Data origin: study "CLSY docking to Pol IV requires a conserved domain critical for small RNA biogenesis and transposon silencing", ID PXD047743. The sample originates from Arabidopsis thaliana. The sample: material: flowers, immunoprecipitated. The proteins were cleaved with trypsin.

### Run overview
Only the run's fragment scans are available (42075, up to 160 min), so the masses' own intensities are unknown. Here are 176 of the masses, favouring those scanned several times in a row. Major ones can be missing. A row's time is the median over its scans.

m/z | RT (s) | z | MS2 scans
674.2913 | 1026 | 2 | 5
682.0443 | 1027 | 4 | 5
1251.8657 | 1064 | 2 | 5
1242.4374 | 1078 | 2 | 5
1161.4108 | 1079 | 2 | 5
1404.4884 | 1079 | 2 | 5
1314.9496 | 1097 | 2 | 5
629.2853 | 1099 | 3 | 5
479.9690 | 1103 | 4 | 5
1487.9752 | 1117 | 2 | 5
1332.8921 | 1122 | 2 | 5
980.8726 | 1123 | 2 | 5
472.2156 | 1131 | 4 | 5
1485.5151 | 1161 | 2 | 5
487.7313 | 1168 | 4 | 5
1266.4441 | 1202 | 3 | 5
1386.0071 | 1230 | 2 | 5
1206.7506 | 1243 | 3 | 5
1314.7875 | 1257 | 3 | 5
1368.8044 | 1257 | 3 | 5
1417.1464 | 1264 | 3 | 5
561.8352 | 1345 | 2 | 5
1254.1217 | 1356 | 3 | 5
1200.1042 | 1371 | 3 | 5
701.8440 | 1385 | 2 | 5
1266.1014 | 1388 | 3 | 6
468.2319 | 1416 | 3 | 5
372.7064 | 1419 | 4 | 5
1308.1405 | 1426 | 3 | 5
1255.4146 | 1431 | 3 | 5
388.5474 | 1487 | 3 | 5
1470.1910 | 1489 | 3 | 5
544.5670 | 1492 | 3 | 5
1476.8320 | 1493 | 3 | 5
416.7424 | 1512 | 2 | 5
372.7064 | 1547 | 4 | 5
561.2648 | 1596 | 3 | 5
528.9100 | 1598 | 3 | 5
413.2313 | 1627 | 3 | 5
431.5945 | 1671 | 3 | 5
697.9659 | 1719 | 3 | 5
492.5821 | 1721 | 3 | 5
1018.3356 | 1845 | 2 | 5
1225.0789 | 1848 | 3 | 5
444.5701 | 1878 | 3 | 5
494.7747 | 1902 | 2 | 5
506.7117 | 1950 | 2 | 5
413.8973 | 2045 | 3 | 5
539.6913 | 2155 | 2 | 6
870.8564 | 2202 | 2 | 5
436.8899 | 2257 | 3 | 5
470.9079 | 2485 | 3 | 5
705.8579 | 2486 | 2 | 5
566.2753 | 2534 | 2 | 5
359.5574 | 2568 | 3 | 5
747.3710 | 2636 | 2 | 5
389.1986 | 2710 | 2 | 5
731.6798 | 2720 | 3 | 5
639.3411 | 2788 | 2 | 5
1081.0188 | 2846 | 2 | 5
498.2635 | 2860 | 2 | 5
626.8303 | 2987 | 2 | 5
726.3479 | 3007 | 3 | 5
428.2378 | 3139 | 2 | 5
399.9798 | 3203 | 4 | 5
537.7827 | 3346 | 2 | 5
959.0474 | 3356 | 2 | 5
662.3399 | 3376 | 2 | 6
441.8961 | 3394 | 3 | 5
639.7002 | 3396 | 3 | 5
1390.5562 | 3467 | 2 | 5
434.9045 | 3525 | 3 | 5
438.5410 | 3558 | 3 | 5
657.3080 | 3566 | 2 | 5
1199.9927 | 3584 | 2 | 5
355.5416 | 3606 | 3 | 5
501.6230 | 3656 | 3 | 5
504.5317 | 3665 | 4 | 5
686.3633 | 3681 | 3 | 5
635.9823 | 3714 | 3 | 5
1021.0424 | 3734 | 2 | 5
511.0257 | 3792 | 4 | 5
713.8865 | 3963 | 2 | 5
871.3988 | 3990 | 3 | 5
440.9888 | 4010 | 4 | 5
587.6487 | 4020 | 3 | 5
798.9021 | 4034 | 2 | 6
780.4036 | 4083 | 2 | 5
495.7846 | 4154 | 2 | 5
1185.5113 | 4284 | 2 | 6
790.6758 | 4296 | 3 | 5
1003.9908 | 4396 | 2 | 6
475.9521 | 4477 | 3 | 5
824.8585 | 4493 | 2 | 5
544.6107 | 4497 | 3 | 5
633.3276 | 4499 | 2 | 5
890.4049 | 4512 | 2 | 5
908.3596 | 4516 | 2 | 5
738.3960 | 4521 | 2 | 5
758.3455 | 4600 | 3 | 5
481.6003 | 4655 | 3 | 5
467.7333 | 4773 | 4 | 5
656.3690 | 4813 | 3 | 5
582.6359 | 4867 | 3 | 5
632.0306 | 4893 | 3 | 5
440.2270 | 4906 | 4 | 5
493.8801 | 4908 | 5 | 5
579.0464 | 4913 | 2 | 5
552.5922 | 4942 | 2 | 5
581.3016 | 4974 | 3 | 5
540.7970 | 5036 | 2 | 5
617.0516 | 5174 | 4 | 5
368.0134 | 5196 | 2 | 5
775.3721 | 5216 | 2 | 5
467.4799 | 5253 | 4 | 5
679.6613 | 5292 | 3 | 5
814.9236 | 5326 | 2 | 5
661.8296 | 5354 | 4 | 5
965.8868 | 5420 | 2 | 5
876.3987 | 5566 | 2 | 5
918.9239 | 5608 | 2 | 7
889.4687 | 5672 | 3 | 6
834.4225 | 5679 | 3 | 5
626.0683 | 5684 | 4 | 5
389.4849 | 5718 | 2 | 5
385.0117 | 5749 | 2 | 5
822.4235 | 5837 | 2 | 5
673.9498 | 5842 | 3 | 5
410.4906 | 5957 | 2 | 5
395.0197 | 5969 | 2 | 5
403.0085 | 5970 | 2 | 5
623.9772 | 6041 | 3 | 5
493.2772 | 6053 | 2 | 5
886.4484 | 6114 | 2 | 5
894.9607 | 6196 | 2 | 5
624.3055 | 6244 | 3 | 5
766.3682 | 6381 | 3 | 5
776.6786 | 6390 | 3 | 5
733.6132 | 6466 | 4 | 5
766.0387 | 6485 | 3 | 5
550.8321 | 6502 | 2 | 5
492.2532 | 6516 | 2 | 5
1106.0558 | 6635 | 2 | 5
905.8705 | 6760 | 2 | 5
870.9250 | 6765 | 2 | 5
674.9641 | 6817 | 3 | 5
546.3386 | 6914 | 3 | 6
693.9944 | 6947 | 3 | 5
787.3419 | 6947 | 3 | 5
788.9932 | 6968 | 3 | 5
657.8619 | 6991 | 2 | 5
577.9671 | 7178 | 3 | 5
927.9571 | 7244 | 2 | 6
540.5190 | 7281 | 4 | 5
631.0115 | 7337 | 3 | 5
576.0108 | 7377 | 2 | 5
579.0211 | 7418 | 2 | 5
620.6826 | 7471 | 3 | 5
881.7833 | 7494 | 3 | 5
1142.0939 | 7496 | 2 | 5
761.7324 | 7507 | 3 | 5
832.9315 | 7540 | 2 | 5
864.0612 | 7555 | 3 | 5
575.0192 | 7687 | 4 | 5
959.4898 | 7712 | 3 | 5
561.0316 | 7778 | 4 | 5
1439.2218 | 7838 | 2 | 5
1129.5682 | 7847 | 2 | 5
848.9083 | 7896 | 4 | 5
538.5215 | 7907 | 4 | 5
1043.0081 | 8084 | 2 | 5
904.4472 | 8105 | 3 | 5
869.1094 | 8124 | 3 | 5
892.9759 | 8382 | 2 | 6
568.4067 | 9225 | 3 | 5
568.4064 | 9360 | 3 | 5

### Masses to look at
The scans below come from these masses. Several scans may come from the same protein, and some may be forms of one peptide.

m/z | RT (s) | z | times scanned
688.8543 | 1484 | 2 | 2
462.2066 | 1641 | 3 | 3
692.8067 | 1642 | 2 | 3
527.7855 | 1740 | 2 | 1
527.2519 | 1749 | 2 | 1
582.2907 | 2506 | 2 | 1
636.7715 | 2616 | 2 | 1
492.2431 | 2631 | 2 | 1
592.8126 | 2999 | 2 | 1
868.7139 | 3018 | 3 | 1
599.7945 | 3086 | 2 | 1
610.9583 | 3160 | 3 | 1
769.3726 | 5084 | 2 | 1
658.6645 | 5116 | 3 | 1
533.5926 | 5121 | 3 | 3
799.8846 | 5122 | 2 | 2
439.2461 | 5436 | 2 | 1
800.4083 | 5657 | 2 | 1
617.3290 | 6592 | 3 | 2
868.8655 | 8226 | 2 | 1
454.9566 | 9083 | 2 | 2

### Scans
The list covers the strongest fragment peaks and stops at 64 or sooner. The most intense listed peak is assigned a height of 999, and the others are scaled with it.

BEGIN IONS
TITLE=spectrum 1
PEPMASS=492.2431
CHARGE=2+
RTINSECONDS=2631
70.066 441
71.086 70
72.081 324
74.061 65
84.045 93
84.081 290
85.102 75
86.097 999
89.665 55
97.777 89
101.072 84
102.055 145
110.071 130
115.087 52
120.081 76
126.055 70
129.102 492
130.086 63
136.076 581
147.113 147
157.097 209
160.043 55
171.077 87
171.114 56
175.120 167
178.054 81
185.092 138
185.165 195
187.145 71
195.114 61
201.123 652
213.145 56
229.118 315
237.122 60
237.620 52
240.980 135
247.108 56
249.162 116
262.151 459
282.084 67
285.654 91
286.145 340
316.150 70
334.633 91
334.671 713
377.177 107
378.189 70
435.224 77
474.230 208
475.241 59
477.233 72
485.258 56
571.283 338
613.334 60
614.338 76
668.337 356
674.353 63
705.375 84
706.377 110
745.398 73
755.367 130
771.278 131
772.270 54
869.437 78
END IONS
Putative peptide: DLSPPPN[+0.9840]SR
Assignment confidence: 99%
Source protein: Protein CANDIDATE G-PROTEIN COUPLED RECEPTOR 7 (CAND7, F4JY11)
Annotated peaks: [(86.097, "imm. L/I"), (334.671, "y(6)++"), (201.123, "a(2)"), (262.151, "y(2)"), (70.066, "imm. P"), (668.337, "y(6)"), (286.145, "y(5)++"), (571.283, "y(5)"), (229.118, "b(2)"), (157.097, "internal-SP-CO"), (474.230, "y(4)"), (175.120, "y(1)"), (185.092, "internal-SP"), (755.367, "y(7)"), (377.177, "y(3)"), (316.150, "b(3)"), (378.189, "y(7)++"), (195.114, "internal-PP"), (237.620, "y(4)++")]

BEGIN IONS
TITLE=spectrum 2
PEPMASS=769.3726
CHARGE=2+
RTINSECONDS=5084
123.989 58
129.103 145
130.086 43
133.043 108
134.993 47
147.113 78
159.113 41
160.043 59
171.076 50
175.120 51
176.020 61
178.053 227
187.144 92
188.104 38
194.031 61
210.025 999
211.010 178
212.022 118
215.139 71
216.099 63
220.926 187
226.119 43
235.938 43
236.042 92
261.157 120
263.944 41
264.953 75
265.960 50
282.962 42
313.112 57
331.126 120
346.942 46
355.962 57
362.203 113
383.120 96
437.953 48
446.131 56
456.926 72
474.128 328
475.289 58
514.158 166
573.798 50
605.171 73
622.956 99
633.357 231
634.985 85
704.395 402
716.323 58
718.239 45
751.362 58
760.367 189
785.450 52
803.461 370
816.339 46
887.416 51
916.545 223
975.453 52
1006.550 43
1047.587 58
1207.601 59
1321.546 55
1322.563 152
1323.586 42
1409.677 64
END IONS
Putative peptide: QSDC[+57.0215]MIVAGTLTNK
Assignment confidence: 99%
Source protein: NADH dehydrogenase [ubiquinone] iron-sulfur protein 7, mitochondrial (At5g11770, Q42577)
Annotated peaks: [(704.395, "y(7)"), (803.461, "y(8)"), (474.128, "b(4)-NH3"), (633.357, "y(6)"), (916.545, "y(9)"), (760.367, "prec-H2O++"), (129.103, "y(1)-H2O"), (261.157, "y(2)"), (331.126, "b(3)"), (362.203, "y(3)"), (133.043, "imm. C(cam)"), (147.113, "y(1)"), (605.171, "b(5)-NH3"), (1409.677, "y(13)"), (216.099, "b(2)"), (1047.587, "y(10)"), (475.289, "y(4)"), (313.112, "b(3)-H2O"), (785.450, "y(8)-H2O"), (816.339, "b(7)-H2O"), (130.086, "y(1)-NH3"), (188.104, "a(2)")]

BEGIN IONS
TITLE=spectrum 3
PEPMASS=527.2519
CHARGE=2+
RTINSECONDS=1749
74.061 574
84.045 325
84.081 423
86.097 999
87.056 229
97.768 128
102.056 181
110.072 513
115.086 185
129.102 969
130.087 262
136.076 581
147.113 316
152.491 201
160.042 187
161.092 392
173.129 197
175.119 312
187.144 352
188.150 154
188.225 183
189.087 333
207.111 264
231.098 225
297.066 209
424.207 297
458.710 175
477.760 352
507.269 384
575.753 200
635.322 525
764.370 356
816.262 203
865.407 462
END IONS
Putative peptide: TSTEQGFQR
Assignment confidence: 99%
Source protein: V-type proton ATPase subunit G2 (VHA-G2, O82629)
Annotated peaks: [(74.061, "a(1)"), (635.322, "y(5)"), (865.407, "y(7)"), (161.092, "a(2)"), (507.269, "y(4)"), (764.370, "y(6)"), (189.087, "b(2)"), (84.045, "imm. E-H2O"), (175.119, "y(1)"), (424.207, "y(7)-H2O++"), (102.056, "imm. E")]

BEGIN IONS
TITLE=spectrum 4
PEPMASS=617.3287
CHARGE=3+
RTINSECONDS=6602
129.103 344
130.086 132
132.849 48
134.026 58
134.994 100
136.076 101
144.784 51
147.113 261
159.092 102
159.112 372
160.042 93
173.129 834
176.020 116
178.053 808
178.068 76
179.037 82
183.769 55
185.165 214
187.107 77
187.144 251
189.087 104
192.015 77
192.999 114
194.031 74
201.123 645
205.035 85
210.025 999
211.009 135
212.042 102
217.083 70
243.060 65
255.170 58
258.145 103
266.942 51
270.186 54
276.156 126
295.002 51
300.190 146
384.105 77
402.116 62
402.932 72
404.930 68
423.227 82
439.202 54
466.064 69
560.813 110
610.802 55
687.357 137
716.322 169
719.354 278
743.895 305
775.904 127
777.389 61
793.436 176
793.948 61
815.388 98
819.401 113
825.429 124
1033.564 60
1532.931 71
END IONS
Putative peptide: SLVISDDARPM[+15.9949]ILFEK
Assignment confidence: 90%
Source protein: Protein CANDIDATE G-PROTEIN COUPLED RECEPTOR 7 (CAND7, F4JY11)
Annotated peaks: [(173.129, "a(2)"), (201.123, "b(2)"), (129.103, "y(1)-H2O"), (743.895, "y(13)-CH4SO++"), (719.354, "y(12)++"), (147.113, "y(1)"), (793.436, "y(14)-CH4SO++"), (300.190, "b(3)"), (687.357, "y(12)-CH4SO++"), (130.086, "y(1)-NH3"), (775.904, "y(13)++"), (276.156, "y(2)"), (825.429, "y(14)++"), (560.813, "y(9)++"), (258.145, "y(2)-H2O"), (423.227, "y(3)")]

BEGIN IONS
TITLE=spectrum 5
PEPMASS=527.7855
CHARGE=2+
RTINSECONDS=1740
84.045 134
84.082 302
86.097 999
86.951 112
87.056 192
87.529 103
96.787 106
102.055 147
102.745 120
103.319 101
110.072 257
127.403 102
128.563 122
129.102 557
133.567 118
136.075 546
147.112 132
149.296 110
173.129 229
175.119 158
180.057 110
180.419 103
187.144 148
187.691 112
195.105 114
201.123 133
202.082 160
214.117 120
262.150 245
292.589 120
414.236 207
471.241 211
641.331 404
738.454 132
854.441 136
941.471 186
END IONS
Putative peptide: ISNVIHESR
Assignment confidence: 99%
Source protein: DExH-box ATP-dependent RNA helicase DExH15 chloroplastic (ISE2, B9DFG3)
Annotated peaks: [(86.097, "imm. L/I"), (641.331, "y(5)"), (110.072, "imm. H"), (262.150, "y(2)"), (173.129, "a(2)"), (471.241, "y(8)++"), (414.236, "b(4)"), (87.056, "imm. N"), (941.471, "y(8)"), (202.082, "internal-SN"), (175.119, "y(1)"), (102.055, "imm. E"), (854.441, "y(7)"), (84.045, "imm. E-H2O"), (201.123, "b(2)"), (214.117, "internal-NV")]

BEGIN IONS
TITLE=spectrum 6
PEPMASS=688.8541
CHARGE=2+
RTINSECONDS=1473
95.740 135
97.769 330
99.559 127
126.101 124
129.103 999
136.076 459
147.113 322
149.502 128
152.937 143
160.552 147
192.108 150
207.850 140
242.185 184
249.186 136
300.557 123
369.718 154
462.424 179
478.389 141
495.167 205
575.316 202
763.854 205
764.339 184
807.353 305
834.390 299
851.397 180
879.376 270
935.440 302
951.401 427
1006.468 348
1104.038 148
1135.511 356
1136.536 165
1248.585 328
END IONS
Putative peptide: KLEATSGDSGANVK
Assignment confidence: 99%
Source protein: V-type proton ATPase subunit G2 (VHA-G2, O82629)
Annotated peaks: [(129.103, "y(1)-H2O"), (1135.511, "y(12)"), (1006.468, "y(11)"), (1248.585, "y(13)"), (147.113, "y(1)"), (935.440, "y(10)"), (834.390, "y(9)"), (575.316, "y(6)"), (242.185, "b(2)")]

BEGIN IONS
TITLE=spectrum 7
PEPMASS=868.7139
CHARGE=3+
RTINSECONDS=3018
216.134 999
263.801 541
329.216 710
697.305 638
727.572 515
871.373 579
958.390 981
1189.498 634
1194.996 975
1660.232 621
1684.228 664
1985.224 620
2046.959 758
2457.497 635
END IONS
Putative peptide: SKIIMDPEKSEDDDESSSSSSSSR via the M+1 peak
Assignment confidence: 60%
Source protein: SEC12-like protein 2 (STL2P, Q39221), if the peptide is right
Annotated peaks: [(216.134, "b(2)"), (958.390, "y(18)++"), (329.216, "b(3)"), (697.305, "y(7)"), (871.373, "y(9)")]

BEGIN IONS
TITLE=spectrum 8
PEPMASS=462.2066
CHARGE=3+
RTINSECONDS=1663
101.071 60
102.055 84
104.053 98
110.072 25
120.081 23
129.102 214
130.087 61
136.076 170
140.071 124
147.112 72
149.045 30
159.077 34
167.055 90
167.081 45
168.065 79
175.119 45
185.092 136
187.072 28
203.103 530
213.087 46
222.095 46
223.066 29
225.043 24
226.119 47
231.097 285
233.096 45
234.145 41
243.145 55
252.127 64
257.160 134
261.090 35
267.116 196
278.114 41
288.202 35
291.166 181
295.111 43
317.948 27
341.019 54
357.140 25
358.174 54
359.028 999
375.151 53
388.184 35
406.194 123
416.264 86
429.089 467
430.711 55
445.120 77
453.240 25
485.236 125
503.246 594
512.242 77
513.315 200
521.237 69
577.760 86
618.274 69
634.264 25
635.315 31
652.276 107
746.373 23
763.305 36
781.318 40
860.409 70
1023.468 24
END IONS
Putative peptide: TEMYNKDPN[+0.9840]GSK
Assignment confidence: 99%
Source protein: Protein CANDIDATE G-PROTEIN COUPLED RECEPTOR 7 (CAND7, F4JY11)
Annotated peaks: [(503.246, "y(5)"), (203.103, "a(2)"), (231.097, "b(2)"), (129.102, "y(1)-H2O"), (267.116, "internal-MY-CO"), (291.166, "y(3)"), (136.076, "imm. Y"), (485.236, "y(5)-H2O"), (406.194, "y(4)"), (104.053, "imm. M"), (577.760, "y(10)++"), (102.055, "imm. E"), (512.242, "y(9)++"), (147.112, "y(1)"), (860.409, "y(8)"), (618.274, "y(6)"), (521.237, "internal-YNKD"), (252.127, "y(5)++"), (130.087, "y(1)-NH3"), (430.711, "y(8)++"), (243.145, "internal-NK"), (358.174, "internal-NKD"), (213.087, "b(2)-H2O"), (233.096, "internal-EM-CO"), (295.111, "internal-MY"), (234.145, "y(2)"), (278.114, "internal-YN"), (388.184, "y(4)-H2O"), (261.090, "internal-EM"), (357.140, "internal-PN[+0.9840]GS"), (1023.468, "y(9)"), (746.373, "y(7)")]

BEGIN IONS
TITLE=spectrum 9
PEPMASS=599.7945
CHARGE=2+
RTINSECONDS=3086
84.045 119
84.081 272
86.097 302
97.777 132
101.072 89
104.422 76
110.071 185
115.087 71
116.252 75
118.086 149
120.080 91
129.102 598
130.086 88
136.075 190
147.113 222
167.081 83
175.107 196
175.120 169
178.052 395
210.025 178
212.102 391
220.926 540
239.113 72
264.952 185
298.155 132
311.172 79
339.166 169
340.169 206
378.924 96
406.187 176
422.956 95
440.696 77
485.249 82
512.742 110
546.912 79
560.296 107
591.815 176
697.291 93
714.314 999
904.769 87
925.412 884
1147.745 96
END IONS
Putative peptide: RVGGDNDPNVGV
Assignment confidence: 99%
Source protein: Ammonium transporter 1 member 4 (AMT1-4, Q9SVT8)
Annotated peaks: [(714.314, "b(7)"), (925.412, "b(9)"), (175.107, "y(2)"), (406.187, "b(8)++"), (118.086, "y(1)"), (512.742, "b(10)++"), (697.291, "b(7)-NH3"), (485.249, "b(5)"), (311.172, "internal-PNV")]

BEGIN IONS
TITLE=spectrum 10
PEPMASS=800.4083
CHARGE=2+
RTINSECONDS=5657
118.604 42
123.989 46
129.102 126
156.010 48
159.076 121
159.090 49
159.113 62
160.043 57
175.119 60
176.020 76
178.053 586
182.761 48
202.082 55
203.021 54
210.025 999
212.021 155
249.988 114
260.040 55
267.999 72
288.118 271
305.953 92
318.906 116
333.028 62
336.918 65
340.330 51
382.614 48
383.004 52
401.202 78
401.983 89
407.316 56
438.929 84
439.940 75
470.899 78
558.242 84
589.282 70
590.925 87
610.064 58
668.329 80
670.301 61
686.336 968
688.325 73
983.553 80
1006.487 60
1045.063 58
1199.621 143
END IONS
Putative peptide: SAEISEALLPPESEK
Assignment confidence: 99%
Source protein: Probable metal-nicotianamine transporter YSL6 (YSL6, Q6R3K6)
Annotated peaks: [(686.336, "y(6)"), (288.118, "b(3)"), (1199.621, "y(11)"), (129.102, "y(1)-H2O"), (159.076, "b(2)"), (668.329, "y(6)-H2O"), (983.553, "y(9)"), (401.202, "b(4)"), (688.325, "b(7)"), (589.282, "y(5)"), (670.301, "b(7)-H2O")]

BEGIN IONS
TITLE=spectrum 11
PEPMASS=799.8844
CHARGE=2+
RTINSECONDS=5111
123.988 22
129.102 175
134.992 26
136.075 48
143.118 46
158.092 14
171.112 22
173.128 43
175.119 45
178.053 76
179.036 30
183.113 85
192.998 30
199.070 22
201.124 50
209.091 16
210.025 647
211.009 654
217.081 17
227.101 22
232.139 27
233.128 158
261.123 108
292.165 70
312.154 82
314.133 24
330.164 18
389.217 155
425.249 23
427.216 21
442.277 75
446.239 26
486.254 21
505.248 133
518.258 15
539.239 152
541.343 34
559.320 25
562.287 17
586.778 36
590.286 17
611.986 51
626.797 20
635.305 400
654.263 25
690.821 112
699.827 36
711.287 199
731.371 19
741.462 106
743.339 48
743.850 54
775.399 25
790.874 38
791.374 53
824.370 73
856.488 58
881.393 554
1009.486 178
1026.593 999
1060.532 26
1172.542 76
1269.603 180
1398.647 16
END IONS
Putative peptide: LSEPYKGIGDC[+57.0215]FGR
Assignment confidence: 99%
Source protein: ADP,ATP carrier protein 1, mitochondrial (AAC1, P31167)
Annotated peaks: [(881.393, "y(8)"), (635.305, "y(11)++"), (711.287, "y(6)"), (1269.603, "y(11)"), (1009.486, "y(9)"), (233.128, "internal-PY-CO"), (389.217, "internal-PYK"), (539.239, "y(4)"), (505.248, "y(9)++"), (690.821, "y(12)-H2O++"), (261.123, "internal-PY"), (183.113, "b(2)-H2O"), (312.154, "b(3)-H2O"), (1172.542, "y(10)"), (824.370, "y(7)"), (292.165, "internal-YK"), (791.374, "prec-NH3++"), (201.124, "b(2)"), (136.075, "imm. Y"), (743.339, "y(13)++"), (143.118, "internal-GI-CO"), (175.119, "y(1)"), (173.128, "a(2)"), (790.874, "prec-H2O++"), (586.778, "y(10)++"), (699.827, "y(12)++"), (232.139, "y(2)"), (446.239, "internal-PYKG"), (1060.532, "b(10)"), (559.320, "internal-PYKGI"), (654.263, "y(5)"), (775.399, "b(7)"), (314.133, "internal-SEP"), (171.112, "internal-GI"), (227.101, "internal-EP"), (199.070, "internal-SE-H2O"), (427.216, "b(4)"), (626.797, "y(11)-NH3++"), (330.164, "b(3)"), (217.081, "internal-SE"), (590.286, "b(5)"), (562.287, "a(5)"), (1398.647, "y(12)"), (209.091, "internal-EP-H2O"), (518.258, "internal-EPYK"), (158.092, "y(1)-NH3")]

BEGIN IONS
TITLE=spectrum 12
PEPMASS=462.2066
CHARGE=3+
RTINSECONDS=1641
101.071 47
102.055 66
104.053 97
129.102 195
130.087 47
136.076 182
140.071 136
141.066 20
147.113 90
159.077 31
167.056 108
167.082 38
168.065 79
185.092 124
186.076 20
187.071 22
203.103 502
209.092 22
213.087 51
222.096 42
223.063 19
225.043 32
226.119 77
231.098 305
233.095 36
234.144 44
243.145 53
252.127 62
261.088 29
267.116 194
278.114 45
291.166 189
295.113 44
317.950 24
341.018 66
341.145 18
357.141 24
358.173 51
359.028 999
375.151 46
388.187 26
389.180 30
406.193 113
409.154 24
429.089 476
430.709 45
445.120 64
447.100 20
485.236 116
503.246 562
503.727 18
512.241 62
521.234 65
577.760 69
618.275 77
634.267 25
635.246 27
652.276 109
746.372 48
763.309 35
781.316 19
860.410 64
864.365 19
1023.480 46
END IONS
Same precursor as scan 8 and at about the same time. Shared peaks include that scan's y(5)++, y(6), y(7), y(8), y(8)++, y(9), y(9)++ and y(10)++.
Putative peptide: TEMYNKDPN[+0.9840]GSK
Assignment confidence: 99%
Source protein: Protein CANDIDATE G-PROTEIN COUPLED RECEPTOR 7 (CAND7, F4JY11)
Annotated peaks: [(503.246, "y(5)"), (203.103, "a(2)"), (231.098, "b(2)"), (129.102, "y(1)-H2O"), (267.116, "internal-MY-CO"), (291.166, "y(3)"), (136.076, "imm. Y"), (485.236, "y(5)-H2O"), (406.193, "y(4)"), (104.053, "imm. M"), (147.113, "y(1)"), (618.275, "y(6)"), (577.760, "y(10)++"), (102.055, "imm. E"), (521.234, "internal-YNKD"), (860.410, "y(8)"), (252.127, "y(5)++"), (512.241, "y(9)++"), (243.145, "internal-NK"), (358.173, "internal-NKD"), (213.087, "b(2)-H2O"), (746.372, "y(7)"), (130.087, "y(1)-NH3"), (1023.480, "y(9)"), (278.114, "internal-YN"), (430.709, "y(8)++"), (295.113, "internal-MY"), (234.144, "y(2)"), (233.095, "internal-EM-CO"), (261.088, "internal-EM"), (388.187, "y(4)-H2O"), (409.154, "internal-MYN"), (357.141, "internal-PN[+0.9840]GS"), (503.727, "y(9)-NH3++")]

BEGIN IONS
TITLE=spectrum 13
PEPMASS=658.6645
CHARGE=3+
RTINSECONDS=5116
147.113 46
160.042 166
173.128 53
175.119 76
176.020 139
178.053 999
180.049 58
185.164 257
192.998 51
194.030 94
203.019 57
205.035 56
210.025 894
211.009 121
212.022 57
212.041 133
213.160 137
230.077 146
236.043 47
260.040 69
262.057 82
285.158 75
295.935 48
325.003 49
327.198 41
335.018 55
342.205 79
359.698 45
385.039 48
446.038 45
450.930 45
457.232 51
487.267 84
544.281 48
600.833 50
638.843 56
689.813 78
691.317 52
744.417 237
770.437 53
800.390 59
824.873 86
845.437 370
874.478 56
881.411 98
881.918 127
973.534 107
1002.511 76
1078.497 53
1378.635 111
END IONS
Putative peptide: VLLGNVDC[+57.0215]TEEPALC[+57.0215]KR
Assignment confidence: 90%
Source protein: Protein disulfide-isomerase 5-3 (PDIL5-3, Q9LJU2)
Annotated peaks: [(185.164, "a(2)"), (744.417, "y(6)"), (213.160, "b(2)"), (881.918, "y(15)++ isotope"), (1378.635, "y(11)"), (881.411, "y(15)++"), (824.873, "y(14)++"), (689.813, "y(11)++"), (1002.511, "y(8)"), (175.119, "y(1)")]

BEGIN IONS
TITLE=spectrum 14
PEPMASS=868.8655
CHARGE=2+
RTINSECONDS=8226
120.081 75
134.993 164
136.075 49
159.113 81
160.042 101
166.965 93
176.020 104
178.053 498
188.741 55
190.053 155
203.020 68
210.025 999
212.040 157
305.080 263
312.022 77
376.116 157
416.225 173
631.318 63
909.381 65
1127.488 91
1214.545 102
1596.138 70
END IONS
Putative peptide: [+42.0106]-M[+15.9949]DAFSSFFDSQPGSR
Assignment confidence: 90%
Source protein: Bax inhibitor 1 (BI-1, Q9LD45)
Annotated peaks: [(305.080, "b(2)"), (416.225, "y(4)"), (376.116, "b(3)"), (190.053, "b(1)"), (1214.545, "y(11)"), (120.081, "imm. F"), (631.318, "y(6)")]

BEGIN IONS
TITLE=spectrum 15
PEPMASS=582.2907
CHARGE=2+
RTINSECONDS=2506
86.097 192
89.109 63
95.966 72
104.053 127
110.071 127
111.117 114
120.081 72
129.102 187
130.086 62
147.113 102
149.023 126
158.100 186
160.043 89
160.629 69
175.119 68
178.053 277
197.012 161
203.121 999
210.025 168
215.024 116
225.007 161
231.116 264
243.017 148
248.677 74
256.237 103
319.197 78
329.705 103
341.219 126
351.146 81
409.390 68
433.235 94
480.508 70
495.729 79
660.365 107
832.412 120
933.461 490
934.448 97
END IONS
Putative peptide: MVTGDNINTAK
Assignment confidence: 99%
Source protein: Calcium-transporting ATPase 2, plasma membrane-type (ACA2, O81108) (or a close relative)
Annotated peaks: [(203.121, "a(2)"), (933.461, "y(9)"), (231.116, "b(2)"), (86.097, "imm. L/I"), (129.102, "y(1)-H2O"), (104.053, "imm. M"), (832.412, "y(8)"), (660.365, "y(6)"), (147.113, "y(1)"), (433.235, "y(4)"), (319.197, "y(3)"), (130.086, "y(1)-NH3")]

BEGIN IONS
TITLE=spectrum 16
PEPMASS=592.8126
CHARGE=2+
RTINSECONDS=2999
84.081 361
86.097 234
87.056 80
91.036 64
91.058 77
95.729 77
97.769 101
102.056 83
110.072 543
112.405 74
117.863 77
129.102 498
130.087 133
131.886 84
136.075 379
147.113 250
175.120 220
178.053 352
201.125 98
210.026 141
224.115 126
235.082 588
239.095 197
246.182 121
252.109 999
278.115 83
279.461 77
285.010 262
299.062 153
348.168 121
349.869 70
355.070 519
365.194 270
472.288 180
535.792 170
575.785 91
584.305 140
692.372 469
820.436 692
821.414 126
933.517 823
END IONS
Putative peptide: NHIQGYPSIR
Assignment confidence: 99%
Source protein: Protein disulfide-isomerase 5-3 (PDIL5-3, Q9LJU2) (or a close relative)
Annotated peaks: [(252.109, "b(2)"), (933.517, "y(8)"), (820.436, "y(7)"), (235.082, "b(2)-NH3"), (110.072, "imm. H"), (692.372, "y(6)"), (136.075, "imm. Y"), (365.194, "b(3)"), (86.097, "imm. L/I"), (175.120, "y(1)"), (472.288, "y(4)"), (535.792, "y(9)++"), (584.305, "prec-NH3++"), (224.115, "a(2)"), (348.168, "b(3)-NH3"), (201.125, "internal-SI"), (87.056, "a(1)")]

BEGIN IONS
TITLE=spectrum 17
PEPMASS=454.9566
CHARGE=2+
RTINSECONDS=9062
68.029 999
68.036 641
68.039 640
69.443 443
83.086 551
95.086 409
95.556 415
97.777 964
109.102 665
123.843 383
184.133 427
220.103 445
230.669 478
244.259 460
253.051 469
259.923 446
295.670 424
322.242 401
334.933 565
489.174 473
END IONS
Putative peptide: not identified

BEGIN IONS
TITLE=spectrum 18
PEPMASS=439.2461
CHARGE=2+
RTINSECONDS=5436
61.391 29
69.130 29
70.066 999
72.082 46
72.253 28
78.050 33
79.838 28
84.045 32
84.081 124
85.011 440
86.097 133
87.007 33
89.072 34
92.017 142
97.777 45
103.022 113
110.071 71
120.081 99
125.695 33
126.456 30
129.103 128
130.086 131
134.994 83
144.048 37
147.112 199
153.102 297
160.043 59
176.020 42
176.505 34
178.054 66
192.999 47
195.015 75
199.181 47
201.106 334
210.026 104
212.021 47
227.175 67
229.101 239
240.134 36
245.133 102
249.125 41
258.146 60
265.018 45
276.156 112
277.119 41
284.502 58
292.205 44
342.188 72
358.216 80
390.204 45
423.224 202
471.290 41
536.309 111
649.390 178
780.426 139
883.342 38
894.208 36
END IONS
Compared with scan 4, this peptide measures about 972.49 Da lighter. Shared peaks include that scan's y(1), y(2) and y(3).
Putative peptide: PMILFEK
Assignment confidence: 99%
Source protein: Protein CANDIDATE G-PROTEIN COUPLED RECEPTOR 7 (CAND7, F4JY11)
Annotated peaks: [(70.066, "imm. P"), (201.106, "a(2)"), (229.101, "b(2)"), (423.224, "y(3)"), (147.112, "y(1)"), (649.390, "y(5)"), (780.426, "y(6)"), (86.097, "imm. L/I"), (130.086, "y(1)-NH3"), (129.103, "y(1)-H2O"), (84.081, "imm. K-NH3"), (276.156, "y(2)"), (536.309, "y(4)"), (245.133, "internal-MI"), (120.081, "imm. F"), (358.216, "internal-MIL"), (342.188, "b(3)"), (227.175, "internal-IL"), (258.146, "y(2)-H2O"), (199.181, "internal-IL-CO"), (390.204, "internal-LFE"), (277.119, "internal-FE"), (249.125, "internal-FE-CO"), (84.045, "imm. E-H2O")]

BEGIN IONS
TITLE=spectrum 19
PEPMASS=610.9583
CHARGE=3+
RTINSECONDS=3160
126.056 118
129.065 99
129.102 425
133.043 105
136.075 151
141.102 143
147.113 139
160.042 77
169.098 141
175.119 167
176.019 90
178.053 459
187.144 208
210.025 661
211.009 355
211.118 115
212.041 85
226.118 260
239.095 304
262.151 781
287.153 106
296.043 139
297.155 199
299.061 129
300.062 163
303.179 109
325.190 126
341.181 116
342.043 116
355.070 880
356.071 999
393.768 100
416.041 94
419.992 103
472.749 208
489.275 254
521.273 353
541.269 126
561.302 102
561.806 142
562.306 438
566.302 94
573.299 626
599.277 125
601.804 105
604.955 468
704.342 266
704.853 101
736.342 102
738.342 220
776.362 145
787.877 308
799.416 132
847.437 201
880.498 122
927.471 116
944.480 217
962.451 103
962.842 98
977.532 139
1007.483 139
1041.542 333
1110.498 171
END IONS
Putative peptide: QQVARPAESC[+57.0215]MPVDSR
Assignment confidence: 90%
Source protein: Callose synthase 9 (CALS9, Q9SFU6)
Annotated peaks: [(262.151, "y(2)"), (573.299, "y(5)"), (604.955, "prec-H2O+++"), (787.877, "y(14)++"), (704.342, "y(6)"), (738.342, "y(13)++"), (1110.498, "b(10)-NH3"), (175.119, "y(1)"), (776.362, "b(14)-H2O++"), (287.153, "y(5)++"), (133.043, "imm. C(cam)"), (566.302, "b(5)-NH3")]

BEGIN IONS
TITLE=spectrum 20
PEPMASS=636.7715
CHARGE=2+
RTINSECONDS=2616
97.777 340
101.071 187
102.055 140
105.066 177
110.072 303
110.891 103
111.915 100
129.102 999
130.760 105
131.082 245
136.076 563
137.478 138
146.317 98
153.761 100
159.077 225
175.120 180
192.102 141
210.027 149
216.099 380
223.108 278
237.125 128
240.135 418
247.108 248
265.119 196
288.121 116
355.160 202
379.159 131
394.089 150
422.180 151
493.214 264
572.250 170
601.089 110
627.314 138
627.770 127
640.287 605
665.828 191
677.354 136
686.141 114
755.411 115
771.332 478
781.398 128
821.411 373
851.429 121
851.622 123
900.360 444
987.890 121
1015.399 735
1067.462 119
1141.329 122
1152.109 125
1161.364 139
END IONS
Putative peptide: EKDEMFASC[+57.0215]R
Assignment confidence: 99%
Source protein: SEC12-like protein 2 (STL2P, Q39221)
Annotated peaks: [(1015.399, "y(8)"), (640.287, "y(5)"), (771.332, "y(6)"), (900.360, "y(7)"), (240.135, "b(2)-H2O"), (493.214, "y(4)"), (355.160, "b(3)-H2O"), (175.120, "y(1)"), (572.250, "y(9)++"), (422.180, "y(3)"), (102.055, "a(1)"), (627.770, "prec-H2O++")]

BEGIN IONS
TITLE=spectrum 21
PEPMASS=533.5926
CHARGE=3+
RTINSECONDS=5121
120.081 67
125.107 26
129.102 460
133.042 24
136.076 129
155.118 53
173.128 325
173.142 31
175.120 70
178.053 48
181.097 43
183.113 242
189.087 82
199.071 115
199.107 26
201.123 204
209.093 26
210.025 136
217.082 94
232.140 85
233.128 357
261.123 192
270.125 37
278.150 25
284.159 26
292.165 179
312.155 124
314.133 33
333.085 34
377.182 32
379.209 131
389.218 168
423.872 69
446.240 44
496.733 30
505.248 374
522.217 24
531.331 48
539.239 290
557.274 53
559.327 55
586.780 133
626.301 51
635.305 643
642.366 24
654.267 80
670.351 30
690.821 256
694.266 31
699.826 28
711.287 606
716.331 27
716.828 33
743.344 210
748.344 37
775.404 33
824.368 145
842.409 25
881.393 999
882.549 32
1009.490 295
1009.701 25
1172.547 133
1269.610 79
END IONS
The same neutral mass as scan 11, in a different charge state and at about the same time. Recurring here: that scan's y(9), y(9)++, y(10), y(10)++, y(11), y(11)++, y(12)++ and y(13)++.
Putative peptide: LSEPYKGIGDC[+57.0215]FGR
Assignment confidence: 99%
Source protein: ADP,ATP carrier protein 1, mitochondrial (AAC1, P31167)
Annotated peaks: [(881.393, "y(8)"), (635.305, "y(11)++"), (711.287, "y(6)"), (505.248, "y(9)++"), (233.128, "internal-PY-CO"), (173.128, "a(2)"), (1009.490, "y(9)"), (539.239, "y(4)"), (690.821, "y(12)-H2O++"), (183.113, "b(2)-H2O"), (743.344, "y(13)++"), (201.123, "b(2)"), (261.123, "internal-PY"), (292.165, "internal-YK"), (389.218, "internal-PYK"), (824.368, "y(7)"), (586.780, "y(10)++"), (1172.547, "y(10)"), (379.209, "y(3)"), (136.076, "imm. Y"), (312.155, "b(3)-H2O"), (199.071, "internal-SE-H2O"), (217.082, "internal-SE"), (232.140, "y(2)"), (189.087, "internal-SE-CO"), (654.267, "y(5)"), (1269.610, "y(11)"), (175.120, "y(1)"), (423.872, "y(11)+++"), (120.081, "imm. F"), (559.327, "internal-PYKGI"), (626.301, "y(11)-H2O++"), (446.240, "internal-PYKG"), (270.125, "y(4)++"), (333.085, "internal-GDC[+57.0215]"), (775.404, "b(7)"), (314.133, "internal-SEP"), (694.266, "y(6)-NH3"), (496.733, "y(9)-NH3++"), (699.826, "y(12)++"), (133.042, "imm. C(cam)"), (522.217, "y(4)-NH3")]

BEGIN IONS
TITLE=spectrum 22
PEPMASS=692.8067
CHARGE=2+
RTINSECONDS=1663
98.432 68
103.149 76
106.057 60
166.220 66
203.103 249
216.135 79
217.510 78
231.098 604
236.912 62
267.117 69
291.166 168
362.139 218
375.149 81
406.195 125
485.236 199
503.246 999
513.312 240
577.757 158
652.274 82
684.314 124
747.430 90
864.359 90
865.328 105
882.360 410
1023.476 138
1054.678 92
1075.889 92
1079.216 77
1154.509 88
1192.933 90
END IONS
The same neutral mass as scan 8, at another charge and at about the same time. The peaks in common include scan 8's b(2), y(3), y(4), y(5), y(9) and y(10)++.
Putative peptide: TEMYNKDPN[+0.9840]GSK
Assignment confidence: 90%
Source protein: Protein CANDIDATE G-PROTEIN COUPLED RECEPTOR 7 (CAND7, F4JY11)
Annotated peaks: [(503.246, "y(5)"), (231.098, "b(2)"), (882.360, "b(7)"), (203.103, "a(2)"), (362.139, "b(3)"), (485.236, "y(5)-H2O"), (291.166, "y(3)"), (577.757, "y(10)++"), (1023.476, "y(9)"), (406.195, "y(4)"), (865.328, "b(7)-NH3"), (864.359, "b(7)-H2O"), (1154.509, "y(10)"), (216.135, "y(2)-H2O")]

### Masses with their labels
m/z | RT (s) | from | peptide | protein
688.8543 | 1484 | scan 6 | KLEATSGDSGANVK | VHA-G2
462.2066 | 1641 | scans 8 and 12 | TEMYNKDPN[+0.9840]GSK | CAND7
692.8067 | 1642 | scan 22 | TEMYNKDPN[+0.9840]GSK | CAND7
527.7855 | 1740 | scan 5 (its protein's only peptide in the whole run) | ISNVIHESR | ISE2 (rests on one peptide)
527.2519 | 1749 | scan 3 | TSTEQGFQR | VHA-G2
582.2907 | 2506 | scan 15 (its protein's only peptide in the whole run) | MVTGDNINTAK | ACA2 (or a close relative) (rests on one peptide)
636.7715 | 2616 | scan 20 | EKDEMFASC[+57.0215]R | STL2P
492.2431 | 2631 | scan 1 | DLSPPPN[+0.9840]SR | CAND7
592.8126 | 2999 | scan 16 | NHIQGYPSIR | PDIL5-3 (or a close relative)
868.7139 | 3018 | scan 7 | SKIIMDPEKSEDDDESSSSSSSSR via the M+1 peak (uncertain) | STL2P, if the peptide is right
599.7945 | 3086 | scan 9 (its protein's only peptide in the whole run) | RVGGDNDPNVGV | AMT1-4 (rests on one peptide)
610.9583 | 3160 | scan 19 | QQVARPAESC[+57.0215]MPVDSR | CALS9
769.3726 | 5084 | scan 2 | QSDC[+57.0215]MIVAGTLTNK | At5g11770
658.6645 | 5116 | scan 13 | VLLGNVDC[+57.0215]TEEPALC[+57.0215]KR | PDIL5-3
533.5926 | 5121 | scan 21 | LSEPYKGIGDC[+57.0215]FGR | AAC1
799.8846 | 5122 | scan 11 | LSEPYKGIGDC[+57.0215]FGR | AAC1
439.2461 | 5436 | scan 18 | PMILFEK | CAND7
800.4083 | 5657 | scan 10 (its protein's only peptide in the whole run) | SAEISEALLPPESEK | YSL6 (rests on one peptide)
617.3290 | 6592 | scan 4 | SLVISDDARPM[+15.9949]ILFEK | CAND7
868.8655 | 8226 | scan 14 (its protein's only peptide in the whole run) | [+42.0106]-M[+15.9949]DAFSSFFDSQPGSR | BI-1 (rests on one peptide)
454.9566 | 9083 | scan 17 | no label | -

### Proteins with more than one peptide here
- Scans 1, 4, 8, 12, 18 and 22: 4 peptides of Protein CANDIDATE G-PROTEIN COUPLED RECEPTOR 7 (CAND7, F4JY11). These scans cover residues 28-43, 114-122 and 154-165 of its 440 residues.
- Scans 3 and 6: 2 peptides of V-type proton ATPase subunit G2 (VHA-G2, O82629). These scans cover residues 47-69 of its 106 residues.
- Scans 13 and 16: 2 peptides of Protein disulfide-isomerase 5-3 (PDIL5-3, Q9LJU2). These scans cover residues 199-225 of its 483 residues. 1 of the peptides could also come from a close relative.